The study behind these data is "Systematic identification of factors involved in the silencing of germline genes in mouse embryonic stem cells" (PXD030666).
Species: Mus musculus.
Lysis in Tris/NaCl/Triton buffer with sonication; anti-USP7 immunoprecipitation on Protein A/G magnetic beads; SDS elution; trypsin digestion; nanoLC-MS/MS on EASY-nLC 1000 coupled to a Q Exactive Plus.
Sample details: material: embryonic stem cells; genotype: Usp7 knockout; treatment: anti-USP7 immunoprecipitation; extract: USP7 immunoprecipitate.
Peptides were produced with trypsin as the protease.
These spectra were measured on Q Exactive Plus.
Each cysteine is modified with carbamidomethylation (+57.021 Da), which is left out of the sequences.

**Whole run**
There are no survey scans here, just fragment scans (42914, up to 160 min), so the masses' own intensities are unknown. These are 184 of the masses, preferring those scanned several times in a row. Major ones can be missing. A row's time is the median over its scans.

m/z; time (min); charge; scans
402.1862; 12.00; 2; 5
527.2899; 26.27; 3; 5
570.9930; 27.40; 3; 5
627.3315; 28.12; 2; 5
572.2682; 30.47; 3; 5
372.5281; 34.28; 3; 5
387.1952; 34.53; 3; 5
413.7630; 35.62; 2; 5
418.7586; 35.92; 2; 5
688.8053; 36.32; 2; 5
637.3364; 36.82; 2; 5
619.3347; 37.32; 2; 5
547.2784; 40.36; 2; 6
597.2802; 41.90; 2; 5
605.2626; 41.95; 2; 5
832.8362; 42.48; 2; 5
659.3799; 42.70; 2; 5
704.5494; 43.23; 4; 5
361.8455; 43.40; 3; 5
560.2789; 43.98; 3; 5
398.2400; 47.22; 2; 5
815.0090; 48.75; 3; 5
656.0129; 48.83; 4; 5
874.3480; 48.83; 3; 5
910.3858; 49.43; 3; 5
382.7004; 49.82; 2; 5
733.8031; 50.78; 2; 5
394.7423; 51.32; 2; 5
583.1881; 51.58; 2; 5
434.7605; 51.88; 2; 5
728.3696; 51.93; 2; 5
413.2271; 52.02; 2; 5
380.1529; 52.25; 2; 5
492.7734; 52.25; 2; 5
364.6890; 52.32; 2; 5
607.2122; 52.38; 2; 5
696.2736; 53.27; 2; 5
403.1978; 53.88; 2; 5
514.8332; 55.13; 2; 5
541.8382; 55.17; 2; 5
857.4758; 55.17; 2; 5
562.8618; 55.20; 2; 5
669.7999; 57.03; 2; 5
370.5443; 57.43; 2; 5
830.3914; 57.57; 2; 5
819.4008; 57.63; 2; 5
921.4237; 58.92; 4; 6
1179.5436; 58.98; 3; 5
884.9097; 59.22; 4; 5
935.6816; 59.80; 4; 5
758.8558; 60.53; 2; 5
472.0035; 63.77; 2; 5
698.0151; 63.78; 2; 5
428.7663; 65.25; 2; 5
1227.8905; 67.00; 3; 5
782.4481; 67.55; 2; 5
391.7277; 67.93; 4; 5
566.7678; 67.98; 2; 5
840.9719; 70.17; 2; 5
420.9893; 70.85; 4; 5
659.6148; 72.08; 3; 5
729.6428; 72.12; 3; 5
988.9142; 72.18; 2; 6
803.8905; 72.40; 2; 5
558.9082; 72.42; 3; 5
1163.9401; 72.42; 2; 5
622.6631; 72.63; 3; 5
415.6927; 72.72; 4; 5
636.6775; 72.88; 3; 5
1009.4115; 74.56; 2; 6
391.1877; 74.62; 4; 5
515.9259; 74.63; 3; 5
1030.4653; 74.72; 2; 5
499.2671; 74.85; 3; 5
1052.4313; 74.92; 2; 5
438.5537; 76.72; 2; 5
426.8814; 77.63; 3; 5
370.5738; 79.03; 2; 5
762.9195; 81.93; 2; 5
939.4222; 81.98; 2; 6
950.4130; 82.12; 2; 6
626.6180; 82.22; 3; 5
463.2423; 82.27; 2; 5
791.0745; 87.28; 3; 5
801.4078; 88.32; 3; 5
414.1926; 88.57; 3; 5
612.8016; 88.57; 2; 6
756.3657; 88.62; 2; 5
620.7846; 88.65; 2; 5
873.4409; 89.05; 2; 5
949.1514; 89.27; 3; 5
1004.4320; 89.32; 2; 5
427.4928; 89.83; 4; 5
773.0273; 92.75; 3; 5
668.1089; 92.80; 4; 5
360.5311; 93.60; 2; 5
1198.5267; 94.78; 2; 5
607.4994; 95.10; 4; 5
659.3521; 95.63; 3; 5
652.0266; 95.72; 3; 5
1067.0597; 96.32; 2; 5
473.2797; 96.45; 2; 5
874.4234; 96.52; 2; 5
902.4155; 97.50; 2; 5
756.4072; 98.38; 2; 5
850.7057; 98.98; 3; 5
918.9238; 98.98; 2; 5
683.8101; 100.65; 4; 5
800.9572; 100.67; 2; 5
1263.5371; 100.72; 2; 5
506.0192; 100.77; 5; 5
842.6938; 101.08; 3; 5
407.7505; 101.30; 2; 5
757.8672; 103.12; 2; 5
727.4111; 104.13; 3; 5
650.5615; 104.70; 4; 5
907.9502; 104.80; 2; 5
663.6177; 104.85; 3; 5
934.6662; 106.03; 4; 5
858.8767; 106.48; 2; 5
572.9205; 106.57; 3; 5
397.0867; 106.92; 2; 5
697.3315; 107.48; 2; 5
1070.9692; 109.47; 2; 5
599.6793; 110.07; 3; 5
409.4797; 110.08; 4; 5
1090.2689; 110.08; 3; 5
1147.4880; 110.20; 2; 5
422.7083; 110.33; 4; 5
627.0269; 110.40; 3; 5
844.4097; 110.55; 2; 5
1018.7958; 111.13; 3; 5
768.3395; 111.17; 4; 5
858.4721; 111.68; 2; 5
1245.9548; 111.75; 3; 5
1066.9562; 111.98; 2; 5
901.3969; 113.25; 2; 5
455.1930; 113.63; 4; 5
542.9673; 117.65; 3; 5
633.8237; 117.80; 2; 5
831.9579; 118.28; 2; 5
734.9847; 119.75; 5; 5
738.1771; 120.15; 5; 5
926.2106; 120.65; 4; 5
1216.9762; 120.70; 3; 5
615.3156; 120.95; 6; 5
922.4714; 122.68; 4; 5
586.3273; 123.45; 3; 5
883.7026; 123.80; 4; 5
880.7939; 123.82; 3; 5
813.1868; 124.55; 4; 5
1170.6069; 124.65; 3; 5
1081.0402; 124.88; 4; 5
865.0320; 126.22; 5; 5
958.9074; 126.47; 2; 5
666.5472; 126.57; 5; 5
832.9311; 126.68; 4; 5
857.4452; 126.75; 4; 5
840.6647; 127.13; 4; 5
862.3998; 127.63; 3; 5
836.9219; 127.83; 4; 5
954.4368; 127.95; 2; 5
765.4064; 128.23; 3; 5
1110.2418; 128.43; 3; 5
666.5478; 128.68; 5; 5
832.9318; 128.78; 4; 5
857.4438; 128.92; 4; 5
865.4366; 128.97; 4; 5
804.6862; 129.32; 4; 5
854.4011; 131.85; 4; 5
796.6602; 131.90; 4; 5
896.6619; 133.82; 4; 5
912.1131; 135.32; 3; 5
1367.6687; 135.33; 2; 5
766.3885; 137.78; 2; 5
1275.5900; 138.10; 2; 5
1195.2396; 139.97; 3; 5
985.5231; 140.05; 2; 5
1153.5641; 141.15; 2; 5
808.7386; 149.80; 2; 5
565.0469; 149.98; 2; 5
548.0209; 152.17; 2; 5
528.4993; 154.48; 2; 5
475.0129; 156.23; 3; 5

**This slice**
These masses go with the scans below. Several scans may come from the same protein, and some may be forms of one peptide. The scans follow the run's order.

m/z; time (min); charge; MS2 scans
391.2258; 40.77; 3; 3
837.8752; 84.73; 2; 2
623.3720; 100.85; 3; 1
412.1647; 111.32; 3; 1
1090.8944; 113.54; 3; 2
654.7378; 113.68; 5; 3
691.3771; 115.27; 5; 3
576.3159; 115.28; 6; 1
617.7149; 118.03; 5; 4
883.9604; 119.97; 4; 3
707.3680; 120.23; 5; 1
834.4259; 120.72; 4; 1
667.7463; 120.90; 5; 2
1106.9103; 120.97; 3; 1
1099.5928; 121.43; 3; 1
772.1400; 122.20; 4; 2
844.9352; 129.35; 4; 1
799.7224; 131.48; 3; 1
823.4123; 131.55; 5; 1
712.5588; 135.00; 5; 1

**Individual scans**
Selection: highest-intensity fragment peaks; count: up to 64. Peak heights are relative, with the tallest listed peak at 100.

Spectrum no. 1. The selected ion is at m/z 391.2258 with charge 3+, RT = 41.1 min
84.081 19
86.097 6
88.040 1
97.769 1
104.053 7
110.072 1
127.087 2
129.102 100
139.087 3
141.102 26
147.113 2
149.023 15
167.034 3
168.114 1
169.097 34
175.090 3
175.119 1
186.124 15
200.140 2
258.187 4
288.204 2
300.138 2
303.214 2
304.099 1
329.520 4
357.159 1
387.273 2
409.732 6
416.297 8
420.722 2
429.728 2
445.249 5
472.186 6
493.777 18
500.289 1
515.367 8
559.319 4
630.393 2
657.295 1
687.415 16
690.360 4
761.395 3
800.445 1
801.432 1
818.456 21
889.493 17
Best hit: GKPAMGDVLRK
Confidence in the match: very strong
Other possibilities: n/a
From: FMR1-interacting protein NUFIP2 (Nufip2, Q5F2E7)
Fragment annotation:
84.081  imm. K-NH3
86.097  imm. L/I
88.040  imm. D
104.053  imm. M
129.102  y1-H2O
147.113  y1
168.114  b2-H2O
169.097  b2-NH3
186.124  b2
200.140  y3-NH3²⁺
258.187  y4²⁺
300.138  int. PAM
303.214  y2
304.099  int. MGD
329.520  y9³⁺
357.159  int. PAMG
409.732  y7²⁺
416.297  y3
445.249  y8²⁺
472.186  int. PAMGD
493.777  y9²⁺
515.367  y4
630.393  y5
687.415  y6
800.445  y7-H2O
801.432  y7-NH3
818.456  y7
889.493  y8

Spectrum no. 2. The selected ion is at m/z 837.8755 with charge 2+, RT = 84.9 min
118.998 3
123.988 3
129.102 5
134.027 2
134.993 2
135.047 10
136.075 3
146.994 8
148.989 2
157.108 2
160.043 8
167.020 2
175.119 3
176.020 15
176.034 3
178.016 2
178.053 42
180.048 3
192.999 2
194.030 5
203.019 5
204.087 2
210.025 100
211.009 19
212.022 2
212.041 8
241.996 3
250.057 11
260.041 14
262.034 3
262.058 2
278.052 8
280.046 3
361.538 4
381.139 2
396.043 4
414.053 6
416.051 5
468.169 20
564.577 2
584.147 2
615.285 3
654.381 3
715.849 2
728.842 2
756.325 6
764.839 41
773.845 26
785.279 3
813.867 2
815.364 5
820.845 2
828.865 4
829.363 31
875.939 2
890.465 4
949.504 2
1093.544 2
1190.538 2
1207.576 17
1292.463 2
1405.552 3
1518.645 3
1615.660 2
Best hit: RIITYNEAMDSPDQ with a sodium ion in place of a proton (+21.982 Da) (unlocalised)
Confidence in the match: strong
Other possibilities: n/a
From: FMR1-interacting protein NUFIP2 (Nufip2, Q5F2E7)
Fragment annotation:
136.075  imm. Y
381.139  y3
468.169  y4
756.325  b13-NH3²⁺
764.839  b13²⁺
785.279  y7
828.865  prec-H2O²⁺
829.363  prec-NH3²⁺
890.465  b7
1190.538  b10-NH3
1207.576  b10
1292.463  y11
1405.552  y12
1518.645  y13

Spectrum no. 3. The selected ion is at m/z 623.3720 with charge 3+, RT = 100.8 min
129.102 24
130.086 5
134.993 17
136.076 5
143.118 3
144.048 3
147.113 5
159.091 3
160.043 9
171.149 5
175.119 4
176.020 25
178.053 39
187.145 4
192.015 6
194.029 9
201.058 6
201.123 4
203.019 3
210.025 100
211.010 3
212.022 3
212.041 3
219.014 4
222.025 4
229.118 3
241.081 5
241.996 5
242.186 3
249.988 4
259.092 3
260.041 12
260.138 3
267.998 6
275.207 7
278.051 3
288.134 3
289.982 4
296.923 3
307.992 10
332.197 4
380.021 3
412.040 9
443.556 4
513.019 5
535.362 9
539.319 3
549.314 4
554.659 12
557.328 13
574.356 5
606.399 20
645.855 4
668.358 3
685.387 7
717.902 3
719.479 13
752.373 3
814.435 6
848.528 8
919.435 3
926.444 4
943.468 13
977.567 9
Best hit: not identified

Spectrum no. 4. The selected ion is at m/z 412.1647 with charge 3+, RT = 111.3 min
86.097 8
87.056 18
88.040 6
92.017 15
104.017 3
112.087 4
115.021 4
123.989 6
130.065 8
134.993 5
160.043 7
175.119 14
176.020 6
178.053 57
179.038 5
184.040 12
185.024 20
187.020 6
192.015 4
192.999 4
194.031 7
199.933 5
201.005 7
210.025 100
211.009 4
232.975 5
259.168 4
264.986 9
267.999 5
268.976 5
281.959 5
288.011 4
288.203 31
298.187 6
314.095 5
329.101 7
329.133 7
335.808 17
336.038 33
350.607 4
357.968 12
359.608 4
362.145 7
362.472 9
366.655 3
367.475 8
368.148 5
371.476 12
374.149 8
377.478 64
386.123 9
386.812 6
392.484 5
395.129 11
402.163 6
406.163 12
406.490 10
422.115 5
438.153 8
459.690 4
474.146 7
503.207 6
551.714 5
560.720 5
Best hit: NDSWGSFDLR and a calcium ion in place of two protons (+37.947 Da), position not fixed by the fragments
Confidence in the match: moderate
Other possibilities: n/a
From: FMR1-interacting protein NUFIP2 (Nufip2, Q5F2E7), if the peptide is right
Fragment annotation:
86.097  imm. L/I
87.056  a1
88.040  imm. D
112.087  imm. R-NH3
175.119  y1
288.203  y2
329.133  y5-H2O²⁺
335.808  y8³⁺
366.655  y6²⁺
374.149  y9³⁺
406.163  prec-H2O³⁺
406.490  prec-NH3³⁺
459.690  y7²⁺
503.207  y8²⁺
551.714  y9-H2O²⁺
560.720  y9²⁺

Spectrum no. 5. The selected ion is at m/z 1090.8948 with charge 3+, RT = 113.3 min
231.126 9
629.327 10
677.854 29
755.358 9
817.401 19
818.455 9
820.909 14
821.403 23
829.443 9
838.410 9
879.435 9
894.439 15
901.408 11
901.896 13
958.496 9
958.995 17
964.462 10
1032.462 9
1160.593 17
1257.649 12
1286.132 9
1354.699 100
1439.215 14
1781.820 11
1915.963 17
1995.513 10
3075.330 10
Best hit: GKHASAAASKEDSWTLFKPPPVFPVDNSSAK at M+1
Confidence in the match: weak
Other possibilities: n/a
From: FMR1-interacting protein NUFIP2 (Nufip2, Q5F2E7), if the peptide is right
Fragment annotation:
629.327  y12²⁺
677.854  y13²⁺
755.358  b15-H2O²⁺
817.401  y8
820.909  b16²⁺
821.403  b16²⁺+i
894.439  b17²⁺
958.496  b18²⁺
958.995  b18²⁺+i
964.462  y9
1160.593  y11
1257.649  y12
1354.699  y13
1915.963  b18

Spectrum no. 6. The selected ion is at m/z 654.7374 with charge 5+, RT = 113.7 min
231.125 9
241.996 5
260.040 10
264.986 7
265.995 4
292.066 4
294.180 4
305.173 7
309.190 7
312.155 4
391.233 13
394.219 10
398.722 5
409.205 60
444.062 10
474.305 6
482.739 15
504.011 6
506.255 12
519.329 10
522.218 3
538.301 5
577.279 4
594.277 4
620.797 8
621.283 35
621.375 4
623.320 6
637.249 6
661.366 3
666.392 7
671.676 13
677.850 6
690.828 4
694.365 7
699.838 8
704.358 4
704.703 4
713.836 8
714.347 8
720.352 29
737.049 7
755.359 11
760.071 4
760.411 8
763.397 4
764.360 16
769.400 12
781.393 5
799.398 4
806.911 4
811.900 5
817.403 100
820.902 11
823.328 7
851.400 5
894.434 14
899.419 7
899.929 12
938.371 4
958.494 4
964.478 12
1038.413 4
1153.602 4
Best hit: GKHASAAASKEDSWTLFKPPPVFPVDNSSAK
Confidence in the match: very strong
Other possibilities: n/a
From: FMR1-interacting protein NUFIP2 (Nufip2, Q5F2E7)
Fragment annotation:
294.180  int. PPV
305.173  b3-H2O
312.155  int. PVD
391.233  int. PPPV
394.219  b4
409.205  y8²⁺
482.739  y9²⁺
506.255  y5
538.301  int. PPPVF
577.279  b12²⁺
620.797  b13²⁺
621.283  y6
623.320  b7
671.676  b19³⁺
677.850  y13²⁺
694.365  b8
713.836  b14²⁺
720.352  y7
755.359  b15-H2O²⁺
764.360  b15²⁺
769.400  b22³⁺
781.393  b9
799.398  y8-H2O
806.911  y15-NH3²⁺
811.900  b16-H2O²⁺
817.403  y8
820.902  b16²⁺
894.434  b17²⁺
958.494  b18²⁺
964.478  y9
1153.602  b22²⁺

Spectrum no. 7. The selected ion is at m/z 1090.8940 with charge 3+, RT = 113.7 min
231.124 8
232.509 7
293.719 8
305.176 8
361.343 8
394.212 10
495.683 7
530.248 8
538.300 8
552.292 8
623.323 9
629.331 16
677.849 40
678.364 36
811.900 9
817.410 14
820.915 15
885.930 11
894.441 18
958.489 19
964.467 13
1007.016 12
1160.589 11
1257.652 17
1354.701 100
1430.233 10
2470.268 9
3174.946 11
Best hit: GKHASAAASKEDSWTLFKPPPVFPVDNSSAK at M+1
Confidence in the match: strong
Other possibilities: n/a
From: FMR1-interacting protein NUFIP2 (Nufip2, Q5F2E7)
Fragment annotation:
305.176  y3
394.212  b4
538.300  int. PPPVF
552.292  b6
623.323  b7
629.331  y12²⁺
677.849  y13²⁺
811.900  b16-H2O²⁺
817.410  y8
820.915  b16²⁺
885.930  b17-NH3²⁺
894.441  b17²⁺
958.489  b18²⁺
964.467  y9
1007.016  b19²⁺
1160.589  y11
1257.652  y12
1354.701  y13
1430.233  y27-NH3²⁺

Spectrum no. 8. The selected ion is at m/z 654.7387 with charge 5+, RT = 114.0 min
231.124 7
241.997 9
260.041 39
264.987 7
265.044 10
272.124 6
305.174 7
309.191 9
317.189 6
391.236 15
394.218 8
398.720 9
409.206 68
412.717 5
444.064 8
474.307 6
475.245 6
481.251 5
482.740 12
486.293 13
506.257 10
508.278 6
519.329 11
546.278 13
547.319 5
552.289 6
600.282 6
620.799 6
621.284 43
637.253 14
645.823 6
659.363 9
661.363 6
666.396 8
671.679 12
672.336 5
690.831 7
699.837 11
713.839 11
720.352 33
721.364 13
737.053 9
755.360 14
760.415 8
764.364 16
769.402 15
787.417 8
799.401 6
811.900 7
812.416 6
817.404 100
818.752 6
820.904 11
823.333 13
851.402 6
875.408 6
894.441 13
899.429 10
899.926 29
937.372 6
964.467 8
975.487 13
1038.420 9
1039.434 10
Same precursor as scan 6 and at about the same time. Recurring here: scan 6's b22³⁺, y5, y6, y7, y8, y8²⁺, y9 and y9²⁺.
Best hit: GKHASAAASKEDSWTLFKPPPVFPVDNSSAK
Confidence in the match: strong
Other possibilities: n/a
From: FMR1-interacting protein NUFIP2 (Nufip2, Q5F2E7)
Fragment annotation:
305.174  b3-H2O
391.236  int. PPPV
394.218  b4
409.206  y8²⁺
481.251  b5
482.740  y9²⁺
506.257  y5
552.289  b6
620.799  b13²⁺
621.284  y6
671.679  b19³⁺
713.839  b14²⁺
720.352  y7
755.360  b15-H2O²⁺
764.364  b15²⁺
769.402  b22³⁺
799.401  y8-H2O
811.900  b16-H2O²⁺
817.404  y8
820.904  b16²⁺
894.441  b17²⁺
964.467  y9

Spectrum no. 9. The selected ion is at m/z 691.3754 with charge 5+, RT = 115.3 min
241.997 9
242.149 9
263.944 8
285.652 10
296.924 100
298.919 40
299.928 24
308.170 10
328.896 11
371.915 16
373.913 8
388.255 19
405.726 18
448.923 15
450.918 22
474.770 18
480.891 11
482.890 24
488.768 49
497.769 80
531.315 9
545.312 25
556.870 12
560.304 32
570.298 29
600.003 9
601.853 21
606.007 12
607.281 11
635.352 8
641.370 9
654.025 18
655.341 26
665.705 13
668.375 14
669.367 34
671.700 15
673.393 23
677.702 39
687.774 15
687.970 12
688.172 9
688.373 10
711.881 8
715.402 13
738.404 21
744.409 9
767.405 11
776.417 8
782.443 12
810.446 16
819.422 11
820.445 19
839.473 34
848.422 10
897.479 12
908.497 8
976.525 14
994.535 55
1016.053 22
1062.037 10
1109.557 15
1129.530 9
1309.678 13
Best hit: RTSPQVLGHILKPGTTESGALSLDPSHIGDLQK
Confidence in the match: very strong
Other possibilities: n/a
From: FMR1-interacting protein NUFIP2 (Nufip2, Q5F2E7)
Fragment annotation:
242.149  int. LQ
285.652  b5²⁺
308.170  int. LGH
388.255  y3
405.726  y7²⁺
488.768  b9²⁺
497.769  y9²⁺
545.312  b10²⁺
560.304  y5
570.298  b5
601.853  b11²⁺
606.007  b17³⁺
607.281  int. PSHIGD
641.370  a6
654.025  b19³⁺
655.341  y12²⁺
669.367  b6
673.393  y6
677.702  b20³⁺
687.774  prec-H2O⁵⁺
687.970  prec-NH3⁵⁺
688.172  prec-NH3⁵⁺+i
688.373  prec-NH3⁵⁺+2i
711.881  y13²⁺
715.402  b21³⁺
744.409  b22³⁺
767.405  y15-NH3²⁺
810.446  y7
819.422  y16²⁺
820.445  b24³⁺
839.473  b8
897.479  y8
976.525  b9
994.535  y9
1016.053  b20²⁺
1062.037  y21²⁺
1109.557  y10
1309.678  y12

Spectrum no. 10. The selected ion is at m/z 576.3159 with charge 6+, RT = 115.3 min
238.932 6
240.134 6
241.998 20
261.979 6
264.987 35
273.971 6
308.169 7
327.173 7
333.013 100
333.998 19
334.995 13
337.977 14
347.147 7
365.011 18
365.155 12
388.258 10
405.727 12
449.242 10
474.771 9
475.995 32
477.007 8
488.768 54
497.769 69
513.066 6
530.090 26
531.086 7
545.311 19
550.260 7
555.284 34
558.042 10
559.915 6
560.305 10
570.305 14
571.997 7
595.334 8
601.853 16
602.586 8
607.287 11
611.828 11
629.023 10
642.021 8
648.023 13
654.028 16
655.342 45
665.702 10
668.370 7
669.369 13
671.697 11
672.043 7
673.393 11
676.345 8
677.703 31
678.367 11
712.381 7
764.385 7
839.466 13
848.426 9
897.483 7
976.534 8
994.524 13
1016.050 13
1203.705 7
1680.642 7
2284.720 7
Same neutral mass as scan 9, in a different charge state and at about the same time. Shared peaks include scan 9's y3, y5, y6, y7²⁺, y8, y9, y9²⁺ and y12²⁺.
Best hit: RTSPQVLGHILKPGTTESGALSLDPSHIGDLQK
Confidence in the match: very strong
Other possibilities: n/a
From: FMR1-interacting protein NUFIP2 (Nufip2, Q5F2E7)
Fragment annotation:
308.169  int. LGH
327.173  b3-H2O
388.258  y3
405.727  y7²⁺
449.242  y8²⁺
488.768  b9²⁺
497.769  y9²⁺
545.311  b10²⁺
555.284  y10²⁺
560.305  y5
570.305  b5
601.853  b11²⁺
607.287  int. PSHIGD
611.828  y11²⁺
654.028  b19³⁺
655.342  y12²⁺
669.369  b6
673.393  y6
677.703  b20³⁺
839.466  b8
897.483  y8
976.534  b9
994.524  y9
1016.050  b20²⁺

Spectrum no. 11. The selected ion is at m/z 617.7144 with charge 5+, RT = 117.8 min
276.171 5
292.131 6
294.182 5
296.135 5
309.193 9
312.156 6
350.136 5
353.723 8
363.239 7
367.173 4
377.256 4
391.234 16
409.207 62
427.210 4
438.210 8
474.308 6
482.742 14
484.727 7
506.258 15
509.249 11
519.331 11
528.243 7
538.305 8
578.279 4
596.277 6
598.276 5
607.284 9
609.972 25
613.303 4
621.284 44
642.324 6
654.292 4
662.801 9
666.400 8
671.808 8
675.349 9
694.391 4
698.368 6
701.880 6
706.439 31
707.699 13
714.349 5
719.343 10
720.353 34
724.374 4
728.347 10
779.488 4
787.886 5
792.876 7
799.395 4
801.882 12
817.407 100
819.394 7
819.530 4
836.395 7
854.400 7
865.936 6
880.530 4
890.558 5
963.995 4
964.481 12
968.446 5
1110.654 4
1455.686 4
Against scan 6, this peptide measures about 185.12 Da lighter. Recurring here: that scan's y5, y6, y7, y8, y8²⁺, y9 and y9²⁺. Shifted by that mass, divided by the ion's charge: scan 6's b7 to 438.210 (b5 here), b8 to 509.249 (b6 here), b9 to 596.277 (b7 here), b12²⁺ to 484.727 (b10²⁺ here), b13²⁺ to 528.243 (b11²⁺ here).
Best hit: HASAAASKEDSWTLFKPPPVFPVDNSSAK
Confidence in the match: very strong
Other possibilities: n/a
From: FMR1-interacting protein NUFIP2 (Nufip2, Q5F2E7)
Fragment annotation:
276.171  int. FK
294.182  int. PPV
296.135  b3
312.156  int. PVD
367.173  b4
391.234  int. PPPV
409.207  y8²⁺
427.210  b9²⁺
438.210  b5
482.742  y9²⁺
484.727  b10²⁺
506.258  y5
509.249  b6
528.243  b11²⁺
538.305  int. PPPVF
596.277  b7
609.972  b17³⁺
621.284  y6
642.324  b18³⁺
662.801  b13-H2O²⁺
671.808  b13²⁺
707.699  b20³⁺
719.343  b14-H2O²⁺
720.353  y7
724.374  b8
728.347  b14²⁺
792.876  b15-H2O²⁺
799.395  y8-H2O
801.882  b15²⁺
817.407  y8
836.395  b9-NH3
865.936  b16²⁺
964.481  y9
968.446  b10
1455.686  b14

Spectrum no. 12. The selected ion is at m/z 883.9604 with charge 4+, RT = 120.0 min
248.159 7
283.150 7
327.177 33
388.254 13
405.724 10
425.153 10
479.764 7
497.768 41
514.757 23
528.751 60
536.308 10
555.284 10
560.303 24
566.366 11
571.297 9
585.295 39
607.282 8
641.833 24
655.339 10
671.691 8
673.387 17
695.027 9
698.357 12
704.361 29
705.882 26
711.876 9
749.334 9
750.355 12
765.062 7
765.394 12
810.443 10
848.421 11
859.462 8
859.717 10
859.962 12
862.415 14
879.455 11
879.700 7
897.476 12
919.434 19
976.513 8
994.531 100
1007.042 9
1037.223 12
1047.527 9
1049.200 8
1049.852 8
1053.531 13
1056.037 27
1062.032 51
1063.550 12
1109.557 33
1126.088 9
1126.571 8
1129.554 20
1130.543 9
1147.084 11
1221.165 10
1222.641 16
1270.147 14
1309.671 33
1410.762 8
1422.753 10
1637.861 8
Relative to scan 10, this peptide measures about 79.96 Da heavier. Recurring here: scan 10's y5, y6, y7²⁺, y8, y9, y9²⁺, y10²⁺ and y12²⁺. Shifted by that mass, divided by the ion's charge: scan 10's b6 to 749.334, b8 to 919.434, b9²⁺ to 528.751, b10²⁺ to 585.295, b11²⁺ to 641.833.
Best hit: RTS[+79.9663]PQVLGHILKPGTTESGALSLDPSHIGDLQK
Confidence in the match: strong
Other possibilities: RT[+79.9663]SPQVLGHILKPGTTESGALSLDPSHIGDLQK [very weak]
From: FMR1-interacting protein NUFIP2 (Nufip2, Q5F2E7)
Fragment annotation (top candidate):
327.177  b3-H3PO4
388.254  y3
405.724  y7²⁺
425.153  b3
479.764  b9-H3PO4²⁺
497.768  y9²⁺
528.751  b9²⁺
536.308  b10-H3PO4²⁺
555.284  y10²⁺
560.303  y5
585.295  b10²⁺
607.282  int. PSHIGD
641.833  b11²⁺
655.339  y12²⁺
673.387  y6
704.361  b20³⁺
705.882  b12²⁺
711.876  y13²⁺
749.334  b6
810.443  y7
859.462  prec-H3PO4⁴⁺
859.717  prec-H3PO4⁴⁺+i
859.962  prec-H3PO4⁴⁺+2i
862.415  b7
879.455  b25³⁺
879.700  prec-NH3⁴⁺
897.476  y8
919.434  b8
976.513  y9-H2O
994.531  y9
1007.042  b20-H3PO4²⁺
1047.527  b20-NH3²⁺
1049.200  b30³⁺
1056.037  b20²⁺
1062.032  y21²⁺
1109.557  y10
1126.088  y22²⁺
1147.084  b22-H2O²⁺
1221.165  b24-H3PO4²⁺
1222.641  y11
1270.147  b24²⁺
1309.671  y12
1410.762  b12
1422.753  y13
1637.861  y16

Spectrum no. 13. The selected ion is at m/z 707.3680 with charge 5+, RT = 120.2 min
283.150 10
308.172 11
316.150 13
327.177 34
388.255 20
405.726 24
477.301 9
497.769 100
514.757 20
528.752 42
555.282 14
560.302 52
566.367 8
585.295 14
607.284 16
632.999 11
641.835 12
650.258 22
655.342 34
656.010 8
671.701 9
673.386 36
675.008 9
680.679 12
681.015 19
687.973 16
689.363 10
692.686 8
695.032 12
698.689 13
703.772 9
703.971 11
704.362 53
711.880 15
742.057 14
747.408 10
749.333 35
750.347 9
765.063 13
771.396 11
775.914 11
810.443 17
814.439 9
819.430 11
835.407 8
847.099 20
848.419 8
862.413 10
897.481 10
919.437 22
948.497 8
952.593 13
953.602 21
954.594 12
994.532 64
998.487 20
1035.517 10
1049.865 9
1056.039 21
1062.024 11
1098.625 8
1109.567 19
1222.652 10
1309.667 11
The same neutral mass as scan 12, at another charge and at about the same time. Recurring here: scan 12's y9²⁺, y10, y10²⁺, y11, y12, y12²⁺, y13²⁺ and y21²⁺.
Best hit: RTS[+79.9663]PQVLGHILKPGTTESGALSLDPSHIGDLQK
Confidence in the match: strong
Other possibilities: RT[+79.9663]SPQVLGHILKPGTTESGALSLDPSHIGDLQK [very weak]
From: FMR1-interacting protein NUFIP2 (Nufip2, Q5F2E7)
Fragment annotation (top candidate):
308.172  int. LGH
316.150  int. SLD
327.177  b3-H3PO4
388.255  y3
405.726  y7²⁺
497.769  y9²⁺
528.752  b9²⁺
555.282  y10²⁺
560.302  y5
585.295  b10²⁺
607.284  int. PSHIGD
641.835  b11²⁺
650.258  b5
655.342  y12²⁺
673.386  y6
680.679  b19³⁺
681.015  b19³⁺+i
703.772  prec-H2O⁵⁺
703.971  prec-NH3⁵⁺
704.362  b20³⁺
711.880  y13²⁺
742.057  b21³⁺
747.408  y14²⁺
749.333  b6
775.914  y15²⁺
810.443  y7
819.430  y16²⁺
847.099  b24³⁺
862.413  b7
897.481  y8
919.437  b8
948.497  b17²⁺
994.532  y9
1056.039  b20²⁺
1062.024  y21²⁺
1109.567  y10
1222.652  y11
1309.667  y12

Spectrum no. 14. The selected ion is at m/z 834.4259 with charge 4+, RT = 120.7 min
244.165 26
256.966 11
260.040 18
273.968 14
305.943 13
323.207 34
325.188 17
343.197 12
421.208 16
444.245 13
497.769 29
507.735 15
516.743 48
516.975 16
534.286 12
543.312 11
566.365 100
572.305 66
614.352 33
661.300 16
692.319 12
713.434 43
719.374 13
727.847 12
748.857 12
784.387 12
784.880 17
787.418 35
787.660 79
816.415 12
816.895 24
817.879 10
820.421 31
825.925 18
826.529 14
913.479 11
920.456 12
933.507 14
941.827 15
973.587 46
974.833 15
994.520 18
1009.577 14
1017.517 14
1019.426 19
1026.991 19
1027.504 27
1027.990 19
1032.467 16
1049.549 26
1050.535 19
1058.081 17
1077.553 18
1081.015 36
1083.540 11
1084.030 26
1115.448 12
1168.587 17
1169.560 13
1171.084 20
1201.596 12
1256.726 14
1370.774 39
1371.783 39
Best hit: TSPQVLGHILKPGTTESGALSLDPSHIGDLQK and a calcium ion in place of two protons (+37.947 Da), position not fixed by the fragments
Confidence in the match: very weak
Other possibilities: n/a
From: FMR1-interacting protein NUFIP2 (Nufip2, Q5F2E7), if the peptide is right
Fragment annotation:
497.769  y9²⁺
820.421  b8
933.507  b9
994.520  y9
1032.467  y20²⁺
1049.549  y30³⁺
1081.015  y21²⁺
1171.084  b23²⁺
1201.596  y23²⁺

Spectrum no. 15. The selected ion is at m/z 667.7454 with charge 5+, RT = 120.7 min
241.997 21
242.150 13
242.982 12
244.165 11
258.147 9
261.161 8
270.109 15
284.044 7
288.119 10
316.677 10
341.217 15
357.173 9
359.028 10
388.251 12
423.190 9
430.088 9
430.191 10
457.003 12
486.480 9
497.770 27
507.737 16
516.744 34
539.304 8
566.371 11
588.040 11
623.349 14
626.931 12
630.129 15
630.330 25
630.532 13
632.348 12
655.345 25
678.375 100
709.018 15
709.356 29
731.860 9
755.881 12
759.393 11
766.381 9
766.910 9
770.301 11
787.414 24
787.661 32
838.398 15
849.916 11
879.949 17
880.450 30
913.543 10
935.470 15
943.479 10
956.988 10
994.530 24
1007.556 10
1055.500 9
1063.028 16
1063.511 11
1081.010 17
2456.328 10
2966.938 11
Best hit: unknown

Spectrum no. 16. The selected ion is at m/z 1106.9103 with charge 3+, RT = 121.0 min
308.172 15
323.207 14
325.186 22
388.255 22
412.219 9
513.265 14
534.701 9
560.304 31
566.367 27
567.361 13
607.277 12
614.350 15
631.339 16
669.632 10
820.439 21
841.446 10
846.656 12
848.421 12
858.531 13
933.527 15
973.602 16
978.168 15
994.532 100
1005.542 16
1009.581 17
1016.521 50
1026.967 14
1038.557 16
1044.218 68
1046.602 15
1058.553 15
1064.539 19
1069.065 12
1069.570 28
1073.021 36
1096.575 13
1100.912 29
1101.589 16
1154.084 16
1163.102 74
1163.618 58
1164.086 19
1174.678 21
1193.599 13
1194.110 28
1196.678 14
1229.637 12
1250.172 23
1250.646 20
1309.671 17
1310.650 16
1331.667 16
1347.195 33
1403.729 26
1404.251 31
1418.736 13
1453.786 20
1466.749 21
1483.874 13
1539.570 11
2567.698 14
Best hit: TSPQVLGHILKPGTTESGALSLDPSHIGDLQK with a sodium ion in place of a proton (+21.982 Da); the site is not settled
Confidence in the match: weak
Other possibilities: n/a
From: FMR1-interacting protein NUFIP2 (Nufip2, Q5F2E7), if the peptide is right
Fragment annotation:
308.172  int. LGH
325.186  int. PQV
388.255  y3
412.219  int. SPQV
513.265  b5
560.304  y5
820.439  b8
841.446  b16²⁺
933.527  b9
994.532  y9
1005.542  b20²⁺
1044.218  y30³⁺
1046.602  b10
1073.021  y21²⁺
1096.575  b22-H2O²⁺
1100.912  prec-H2O³⁺
1154.084  b23-H2O²⁺
1163.102  b23²⁺
1174.678  b11
1193.599  y23²⁺
1194.110  y23²⁺+i
1250.172  y24²⁺
1309.671  y12
1347.195  y26²⁺
1403.729  y27²⁺

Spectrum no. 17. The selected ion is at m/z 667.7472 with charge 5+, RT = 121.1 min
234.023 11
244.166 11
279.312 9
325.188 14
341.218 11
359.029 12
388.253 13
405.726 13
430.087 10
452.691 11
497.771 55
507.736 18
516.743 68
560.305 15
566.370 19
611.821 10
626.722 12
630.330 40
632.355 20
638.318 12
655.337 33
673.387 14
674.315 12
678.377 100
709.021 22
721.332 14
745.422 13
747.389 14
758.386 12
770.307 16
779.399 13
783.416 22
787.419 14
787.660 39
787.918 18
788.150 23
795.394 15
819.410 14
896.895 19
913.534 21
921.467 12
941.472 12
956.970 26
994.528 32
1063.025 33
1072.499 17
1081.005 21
Best hit: TSPQVLGHILKPGTTESGALSLDPSHIGDLQK plus a potassium ion in place of a proton (+37.956 Da), site not determined
Confidence in the match: weak
Other possibilities: n/a
From: FMR1-interacting protein NUFIP2 (Nufip2, Q5F2E7), if the peptide is right
Fragment annotation:
341.218  int. QVL
388.253  y3
405.726  y7²⁺
497.771  y9²⁺
560.305  y5
611.821  y11²⁺
638.318  b19³⁺
655.337  y12²⁺
673.387  y6
747.389  y14²⁺
819.410  y16²⁺
921.467  b18²⁺
941.472  y27³⁺
956.970  b19²⁺
994.528  y9
1072.499  y21-NH3²⁺
1081.005  y21²⁺

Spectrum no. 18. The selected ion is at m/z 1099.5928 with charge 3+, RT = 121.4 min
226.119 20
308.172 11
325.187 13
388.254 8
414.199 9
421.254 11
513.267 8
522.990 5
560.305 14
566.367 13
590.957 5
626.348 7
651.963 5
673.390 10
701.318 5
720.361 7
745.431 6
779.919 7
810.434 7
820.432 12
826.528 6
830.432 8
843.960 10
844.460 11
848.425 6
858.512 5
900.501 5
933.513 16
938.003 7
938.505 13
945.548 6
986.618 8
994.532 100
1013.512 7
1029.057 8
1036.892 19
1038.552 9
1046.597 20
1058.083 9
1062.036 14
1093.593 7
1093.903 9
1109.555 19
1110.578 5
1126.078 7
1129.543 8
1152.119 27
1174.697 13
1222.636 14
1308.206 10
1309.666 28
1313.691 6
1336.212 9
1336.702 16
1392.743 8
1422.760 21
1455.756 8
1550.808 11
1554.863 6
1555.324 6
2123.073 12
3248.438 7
Relative to scan 9, the neutral mass is about 156.08 Da lighter. The peaks in common include scan 9's y3, y5, y6, y7, y9, y10, y12 and y21²⁺. Moved by the same mass, divided by the ion's charge: scan 9's b9 to 820.432 (b8 here), b20²⁺ to 938.003 (b19²⁺ here).
Best hit: TSPQVLGHILKPGTTESGALSLDPSHIGDLQK
Confidence in the match: very strong
Other possibilities: n/a
From: FMR1-interacting protein NUFIP2 (Nufip2, Q5F2E7)
Fragment annotation:
226.119  int. PQ
308.172  int. LGH
325.187  int. PQV
388.254  y3
414.199  b4
421.254  int. LGHI
513.267  b5
560.305  y5
626.348  b6
673.390  y6
810.434  y7
820.432  b8
933.513  b9
938.003  b19²⁺
938.505  b19²⁺+i
994.532  y9
1013.512  y20²⁺
1029.057  b21-H2O²⁺
1036.892  y30³⁺
1046.597  b10
1062.036  y21²⁺
1093.593  prec-H2O³⁺
1093.903  prec-NH3³⁺
1109.555  y10
1126.078  y22²⁺
1152.119  b23²⁺
1174.697  b11
1222.636  y11
1309.666  y12
1336.212  y26²⁺
1336.702  y26²⁺+i
1392.743  y27²⁺
1422.760  y13
1550.808  y15
1554.863  y30²⁺
2123.073  y21

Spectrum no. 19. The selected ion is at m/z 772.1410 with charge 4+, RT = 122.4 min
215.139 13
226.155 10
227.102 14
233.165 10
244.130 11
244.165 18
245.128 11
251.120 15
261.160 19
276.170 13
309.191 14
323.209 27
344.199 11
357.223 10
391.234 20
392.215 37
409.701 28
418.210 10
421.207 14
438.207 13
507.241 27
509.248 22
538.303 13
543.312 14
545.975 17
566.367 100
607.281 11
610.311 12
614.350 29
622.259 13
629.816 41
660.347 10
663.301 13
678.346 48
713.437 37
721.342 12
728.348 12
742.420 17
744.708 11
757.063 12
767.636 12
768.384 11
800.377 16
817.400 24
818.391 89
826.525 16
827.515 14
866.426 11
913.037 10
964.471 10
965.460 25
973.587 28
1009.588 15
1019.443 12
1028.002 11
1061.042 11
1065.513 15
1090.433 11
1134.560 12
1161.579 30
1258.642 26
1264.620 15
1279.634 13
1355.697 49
Against scan 11, the neutral mass is about 1.00 Da heavier. The peaks in common include that scan's b5, b6 and b14²⁺. Moved by the same mass, divided by the ion's charge: scan 11's y7 to 721.342, y8 to 818.391, y8²⁺ to 409.701, y9 to 965.460.
Best hit: HASAAASKEDSWTLFKPPPVFPVDN[+0.9840]SSAK
Confidence in the match: strong
Other possibilities: n/a
From: FMR1-interacting protein NUFIP2 (Nufip2, Q5F2E7)
Fragment annotation:
215.139  int. TL
226.155  int. KP
233.165  int. LF-CO
245.128  int. FP
261.160  int. LF
276.170  int. FK
323.209  int. KPP
344.199  int. PVF
391.234  int. PPPV
392.215  y4
409.701  y8²⁺
418.210  b9-H2O²⁺
438.207  b5
507.241  y5
509.248  b6
538.303  int. PPPVF
629.816  y12²⁺
663.301  b13-NH3²⁺
678.346  y13²⁺
721.342  y7
728.348  b14²⁺
767.636  prec-H2O⁴⁺
800.377  y8-H2O
818.391  y8
965.460  y9
1061.042  b20²⁺
1161.579  y11
1258.642  y12
1355.697  y13

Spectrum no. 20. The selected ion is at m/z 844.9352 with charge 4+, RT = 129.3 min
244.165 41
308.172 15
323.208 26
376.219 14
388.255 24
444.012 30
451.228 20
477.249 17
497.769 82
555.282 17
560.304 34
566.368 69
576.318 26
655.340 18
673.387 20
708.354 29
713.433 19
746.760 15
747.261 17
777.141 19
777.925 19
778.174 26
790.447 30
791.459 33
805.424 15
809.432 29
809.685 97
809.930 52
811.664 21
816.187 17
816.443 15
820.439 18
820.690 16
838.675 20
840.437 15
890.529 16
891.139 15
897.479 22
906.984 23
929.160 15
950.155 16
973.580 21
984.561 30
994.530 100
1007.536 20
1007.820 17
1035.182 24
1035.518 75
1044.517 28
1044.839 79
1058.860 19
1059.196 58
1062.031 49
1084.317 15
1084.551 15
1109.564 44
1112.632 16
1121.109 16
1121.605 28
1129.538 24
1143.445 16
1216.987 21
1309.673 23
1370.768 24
Against scan 18, the neutral mass is about 79.96 Da heavier. The peaks in common include that scan's y3, y5, y6, y9, y10, y12 and y21²⁺.
Best hit: TS[+79.9663]PQVLGHILKPGTTESGALSLDPSHIGDLQK
Confidence in the match: moderate
Other possibilities: T[+79.9663]SPQVLGHILKPGTTESGALSLDPSHIGDLQK [very weak]
From: FMR1-interacting protein NUFIP2 (Nufip2, Q5F2E7)
Fragment annotation (top candidate):
308.172  int. LGH
388.255  y3
497.769  y9²⁺
555.282  y10²⁺
560.304  y5
655.340  y12²⁺
673.387  y6
708.354  y21³⁺
777.925  y30⁴⁺
778.174  y30⁴⁺+i
820.439  prec-H3PO4⁴⁺
820.690  prec-H3PO4⁴⁺+i
840.437  prec-H2O⁴⁺
891.139  y26³⁺
897.479  y8
994.530  y9
1062.031  y21²⁺
1109.564  y10
1309.673  y12

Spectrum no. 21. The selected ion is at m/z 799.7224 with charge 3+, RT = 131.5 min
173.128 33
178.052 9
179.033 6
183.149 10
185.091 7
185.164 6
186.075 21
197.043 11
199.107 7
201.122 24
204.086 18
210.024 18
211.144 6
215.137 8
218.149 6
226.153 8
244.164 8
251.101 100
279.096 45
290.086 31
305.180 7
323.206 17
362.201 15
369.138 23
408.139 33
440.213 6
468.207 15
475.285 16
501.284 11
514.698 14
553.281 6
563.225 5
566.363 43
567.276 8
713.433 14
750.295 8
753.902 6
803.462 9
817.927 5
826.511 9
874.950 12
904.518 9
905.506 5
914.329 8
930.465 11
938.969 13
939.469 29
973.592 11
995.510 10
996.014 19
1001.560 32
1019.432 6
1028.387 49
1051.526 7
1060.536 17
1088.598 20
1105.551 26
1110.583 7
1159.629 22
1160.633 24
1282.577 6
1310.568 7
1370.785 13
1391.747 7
Best hit: DYEIENQNPLASPTNTLLGSAK, carrying a sodium ion in place of a proton (+21.982 Da) at an undetermined site
Confidence in the match: strong
Other possibilities: n/a
From: FMR1-interacting protein NUFIP2 (Nufip2, Q5F2E7)
Fragment annotation:
183.149  int. PL-CO
185.091  int. SP
199.107  int. PT
201.122  y2-NH3
211.144  int. PL
215.137  int. TL
218.149  y2
251.101  a2
279.096  b2
305.180  y3
362.201  y4
408.139  b3
475.285  y5
501.284  y10²⁺
803.462  y8
930.465  y18-NH3²⁺
938.969  y18²⁺
939.469  y18²⁺+i
995.510  y19²⁺
996.014  y19²⁺+i
1001.560  y10
1028.387  b8
1051.526  y20-NH3²⁺
1088.598  y11
1159.629  y12
1160.633  y12+i

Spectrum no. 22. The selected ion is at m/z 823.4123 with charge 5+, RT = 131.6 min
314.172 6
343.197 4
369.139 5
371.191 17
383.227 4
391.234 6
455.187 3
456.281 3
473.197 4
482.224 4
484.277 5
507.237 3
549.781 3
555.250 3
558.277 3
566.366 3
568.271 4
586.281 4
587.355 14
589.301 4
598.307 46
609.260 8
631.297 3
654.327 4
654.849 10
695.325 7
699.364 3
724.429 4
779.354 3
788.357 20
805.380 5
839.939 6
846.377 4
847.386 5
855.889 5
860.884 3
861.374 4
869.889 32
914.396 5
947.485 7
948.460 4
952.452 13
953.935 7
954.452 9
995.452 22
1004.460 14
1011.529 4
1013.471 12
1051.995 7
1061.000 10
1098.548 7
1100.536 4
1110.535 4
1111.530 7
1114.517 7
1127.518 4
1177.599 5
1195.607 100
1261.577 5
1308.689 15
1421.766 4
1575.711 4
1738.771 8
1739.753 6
Best hit: SSDHKVMEVTFQGEYPATLVSQGAEIIPSGTEHPVFPK
Confidence in the match: very strong
Other possibilities: n/a
From: FMR1-interacting protein NUFIP2 (Nufip2, Q5F2E7)
Fragment annotation:
314.172  int. AEI
371.191  int. GAEI
383.227  int. PATL
391.234  y3
507.237  b9²⁺
549.781  y10²⁺
555.250  b5
587.355  y5
589.301  y11-H2O²⁺
598.307  y11²⁺
609.260  int. PSGTEH
631.297  b11²⁺
654.849  y12²⁺
695.325  b12²⁺
779.354  b14-H2O²⁺
788.357  b14²⁺
839.939  y16²⁺
860.884  b15-H2O²⁺
861.374  b15-NH3²⁺
869.889  b15²⁺
914.396  b8
947.485  y18²⁺
953.935  b17²⁺
995.452  b9-H2O
1004.460  b18²⁺
1011.529  y9
1013.471  b9
1051.995  b19-H2O²⁺
1061.000  b19²⁺
1098.548  y10
1110.535  b20²⁺
1114.517  b10
1177.599  y11-H2O
1195.607  y11
1261.577  b11
1308.689  y12
1421.766  y13
1575.711  b14
1738.771  b15

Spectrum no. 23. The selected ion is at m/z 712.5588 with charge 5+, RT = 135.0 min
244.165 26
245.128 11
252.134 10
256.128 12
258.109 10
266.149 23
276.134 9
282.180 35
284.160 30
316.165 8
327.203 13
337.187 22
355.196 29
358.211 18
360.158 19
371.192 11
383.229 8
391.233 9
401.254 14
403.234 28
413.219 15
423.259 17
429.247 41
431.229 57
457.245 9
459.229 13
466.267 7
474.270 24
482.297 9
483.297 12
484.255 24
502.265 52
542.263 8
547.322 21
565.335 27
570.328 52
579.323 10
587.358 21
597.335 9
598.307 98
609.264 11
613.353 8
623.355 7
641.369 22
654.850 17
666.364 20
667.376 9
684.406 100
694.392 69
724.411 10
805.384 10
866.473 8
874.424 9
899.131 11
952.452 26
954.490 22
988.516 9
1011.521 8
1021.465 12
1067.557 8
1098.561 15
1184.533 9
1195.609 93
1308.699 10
Against scan 22, the neutral mass is about 554.27 Da lighter. Recurring here: scan 22's y3, y5, y9, y10, y11, y11²⁺, y12 and y12²⁺. Shifted by that mass: scan 22's b14 to 1021.465 (b9 here).
Best hit: VMEVTFQGEYPATLVSQGAEIIPSGTEHPVFPK
Confidence in the match: strong
Other possibilities: n/a
From: FMR1-interacting protein NUFIP2 (Nufip2, Q5F2E7)
Fragment annotation:
244.165  y2
258.109  int. GAE
355.196  int. IPSG
360.158  b3
371.192  int. GAEI
383.229  int. PATL
391.233  y3
431.229  a4
459.229  b4
482.297  int. PATLV
542.263  b5-H2O
570.328  y5-NH3
587.358  y5
598.307  y11²⁺
609.264  int. PSGTEH
654.850  y12²⁺
724.411  y6
874.424  b8-H2O
954.490  y8
988.516  y19-NH3²⁺
1011.521  y9
1021.465  b9
1098.561  y10
1184.533  b10
1195.609  y11
1308.699  y12

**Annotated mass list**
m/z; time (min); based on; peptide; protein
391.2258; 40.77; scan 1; GKPAMGDVLRK; Nufip2
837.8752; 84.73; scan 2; RIITYNEAMDSPDQ with a sodium ion in place of a proton (+21.982 Da) (unlocalised); Nufip2
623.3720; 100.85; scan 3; no label; -
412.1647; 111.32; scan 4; NDSWGSFDLR and a calcium ion in place of two protons (+37.947 Da), position not fixed by the fragments (uncertain); Nufip2, if the peptide is right
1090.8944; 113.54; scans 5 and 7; GKHASAAASKEDSWTLFKPPPVFPVDNSSAK at M+1; Nufip2
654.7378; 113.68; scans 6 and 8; GKHASAAASKEDSWTLFKPPPVFPVDNSSAK; Nufip2
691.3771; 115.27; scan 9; RTSPQVLGHILKPGTTESGALSLDPSHIGDLQK; Nufip2
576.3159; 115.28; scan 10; RTSPQVLGHILKPGTTESGALSLDPSHIGDLQK; Nufip2
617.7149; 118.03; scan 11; HASAAASKEDSWTLFKPPPVFPVDNSSAK; Nufip2
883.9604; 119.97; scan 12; RTS[+79.9663]PQVLGHILKPGTTESGALSLDPSHIGDLQK (site uncertain); Nufip2
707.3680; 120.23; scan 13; RTS[+79.9663]PQVLGHILKPGTTESGALSLDPSHIGDLQK (site uncertain); Nufip2
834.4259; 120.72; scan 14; TSPQVLGHILKPGTTESGALSLDPSHIGDLQK and a calcium ion in place of two protons (+37.947 Da), position not fixed by the fragments (only a guess); Nufip2, if the peptide is right
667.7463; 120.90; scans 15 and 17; TSPQVLGHILKPGTTESGALSLDPSHIGDLQK with a potassium ion in place of a proton (+37.956 Da) (unlocalised) (only a guess); Nufip2, if the peptide is right
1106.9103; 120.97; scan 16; TSPQVLGHILKPGTTESGALSLDPSHIGDLQK plus a sodium ion in place of a proton (+21.982 Da), site not determined (only a guess); Nufip2, if the peptide is right
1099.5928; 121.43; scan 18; TSPQVLGHILKPGTTESGALSLDPSHIGDLQK; Nufip2
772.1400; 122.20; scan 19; HASAAASKEDSWTLFKPPPVFPVDN[+0.9840]SSAK; Nufip2
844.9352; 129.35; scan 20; TS[+79.9663]PQVLGHILKPGTTESGALSLDPSHIGDLQK (site uncertain); Nufip2
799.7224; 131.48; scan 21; DYEIENQNPLASPTNTLLGSAK with a sodium ion in place of a proton (+21.982 Da); the site is not settled; Nufip2
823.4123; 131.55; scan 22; SSDHKVMEVTFQGEYPATLVSQGAEIIPSGTEHPVFPK; Nufip2
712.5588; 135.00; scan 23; VMEVTFQGEYPATLVSQGAEIIPSGTEHPVFPK; Nufip2

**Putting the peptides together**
- Scans 1, 2, 6, 7, 8, 9, 10, 11, 12, 13, 18, 19, 20, 21, 22 and 23: 9 peptides of FMR1-interacting protein NUFIP2 (Nufip2, Q5F2E7). These scans cover residues 292-302, 321-351, 524-561, 568-600, 615-636 and 679-692 of its 692 residues. Scans 4, 5, 14, 16 and 17 may belong here too.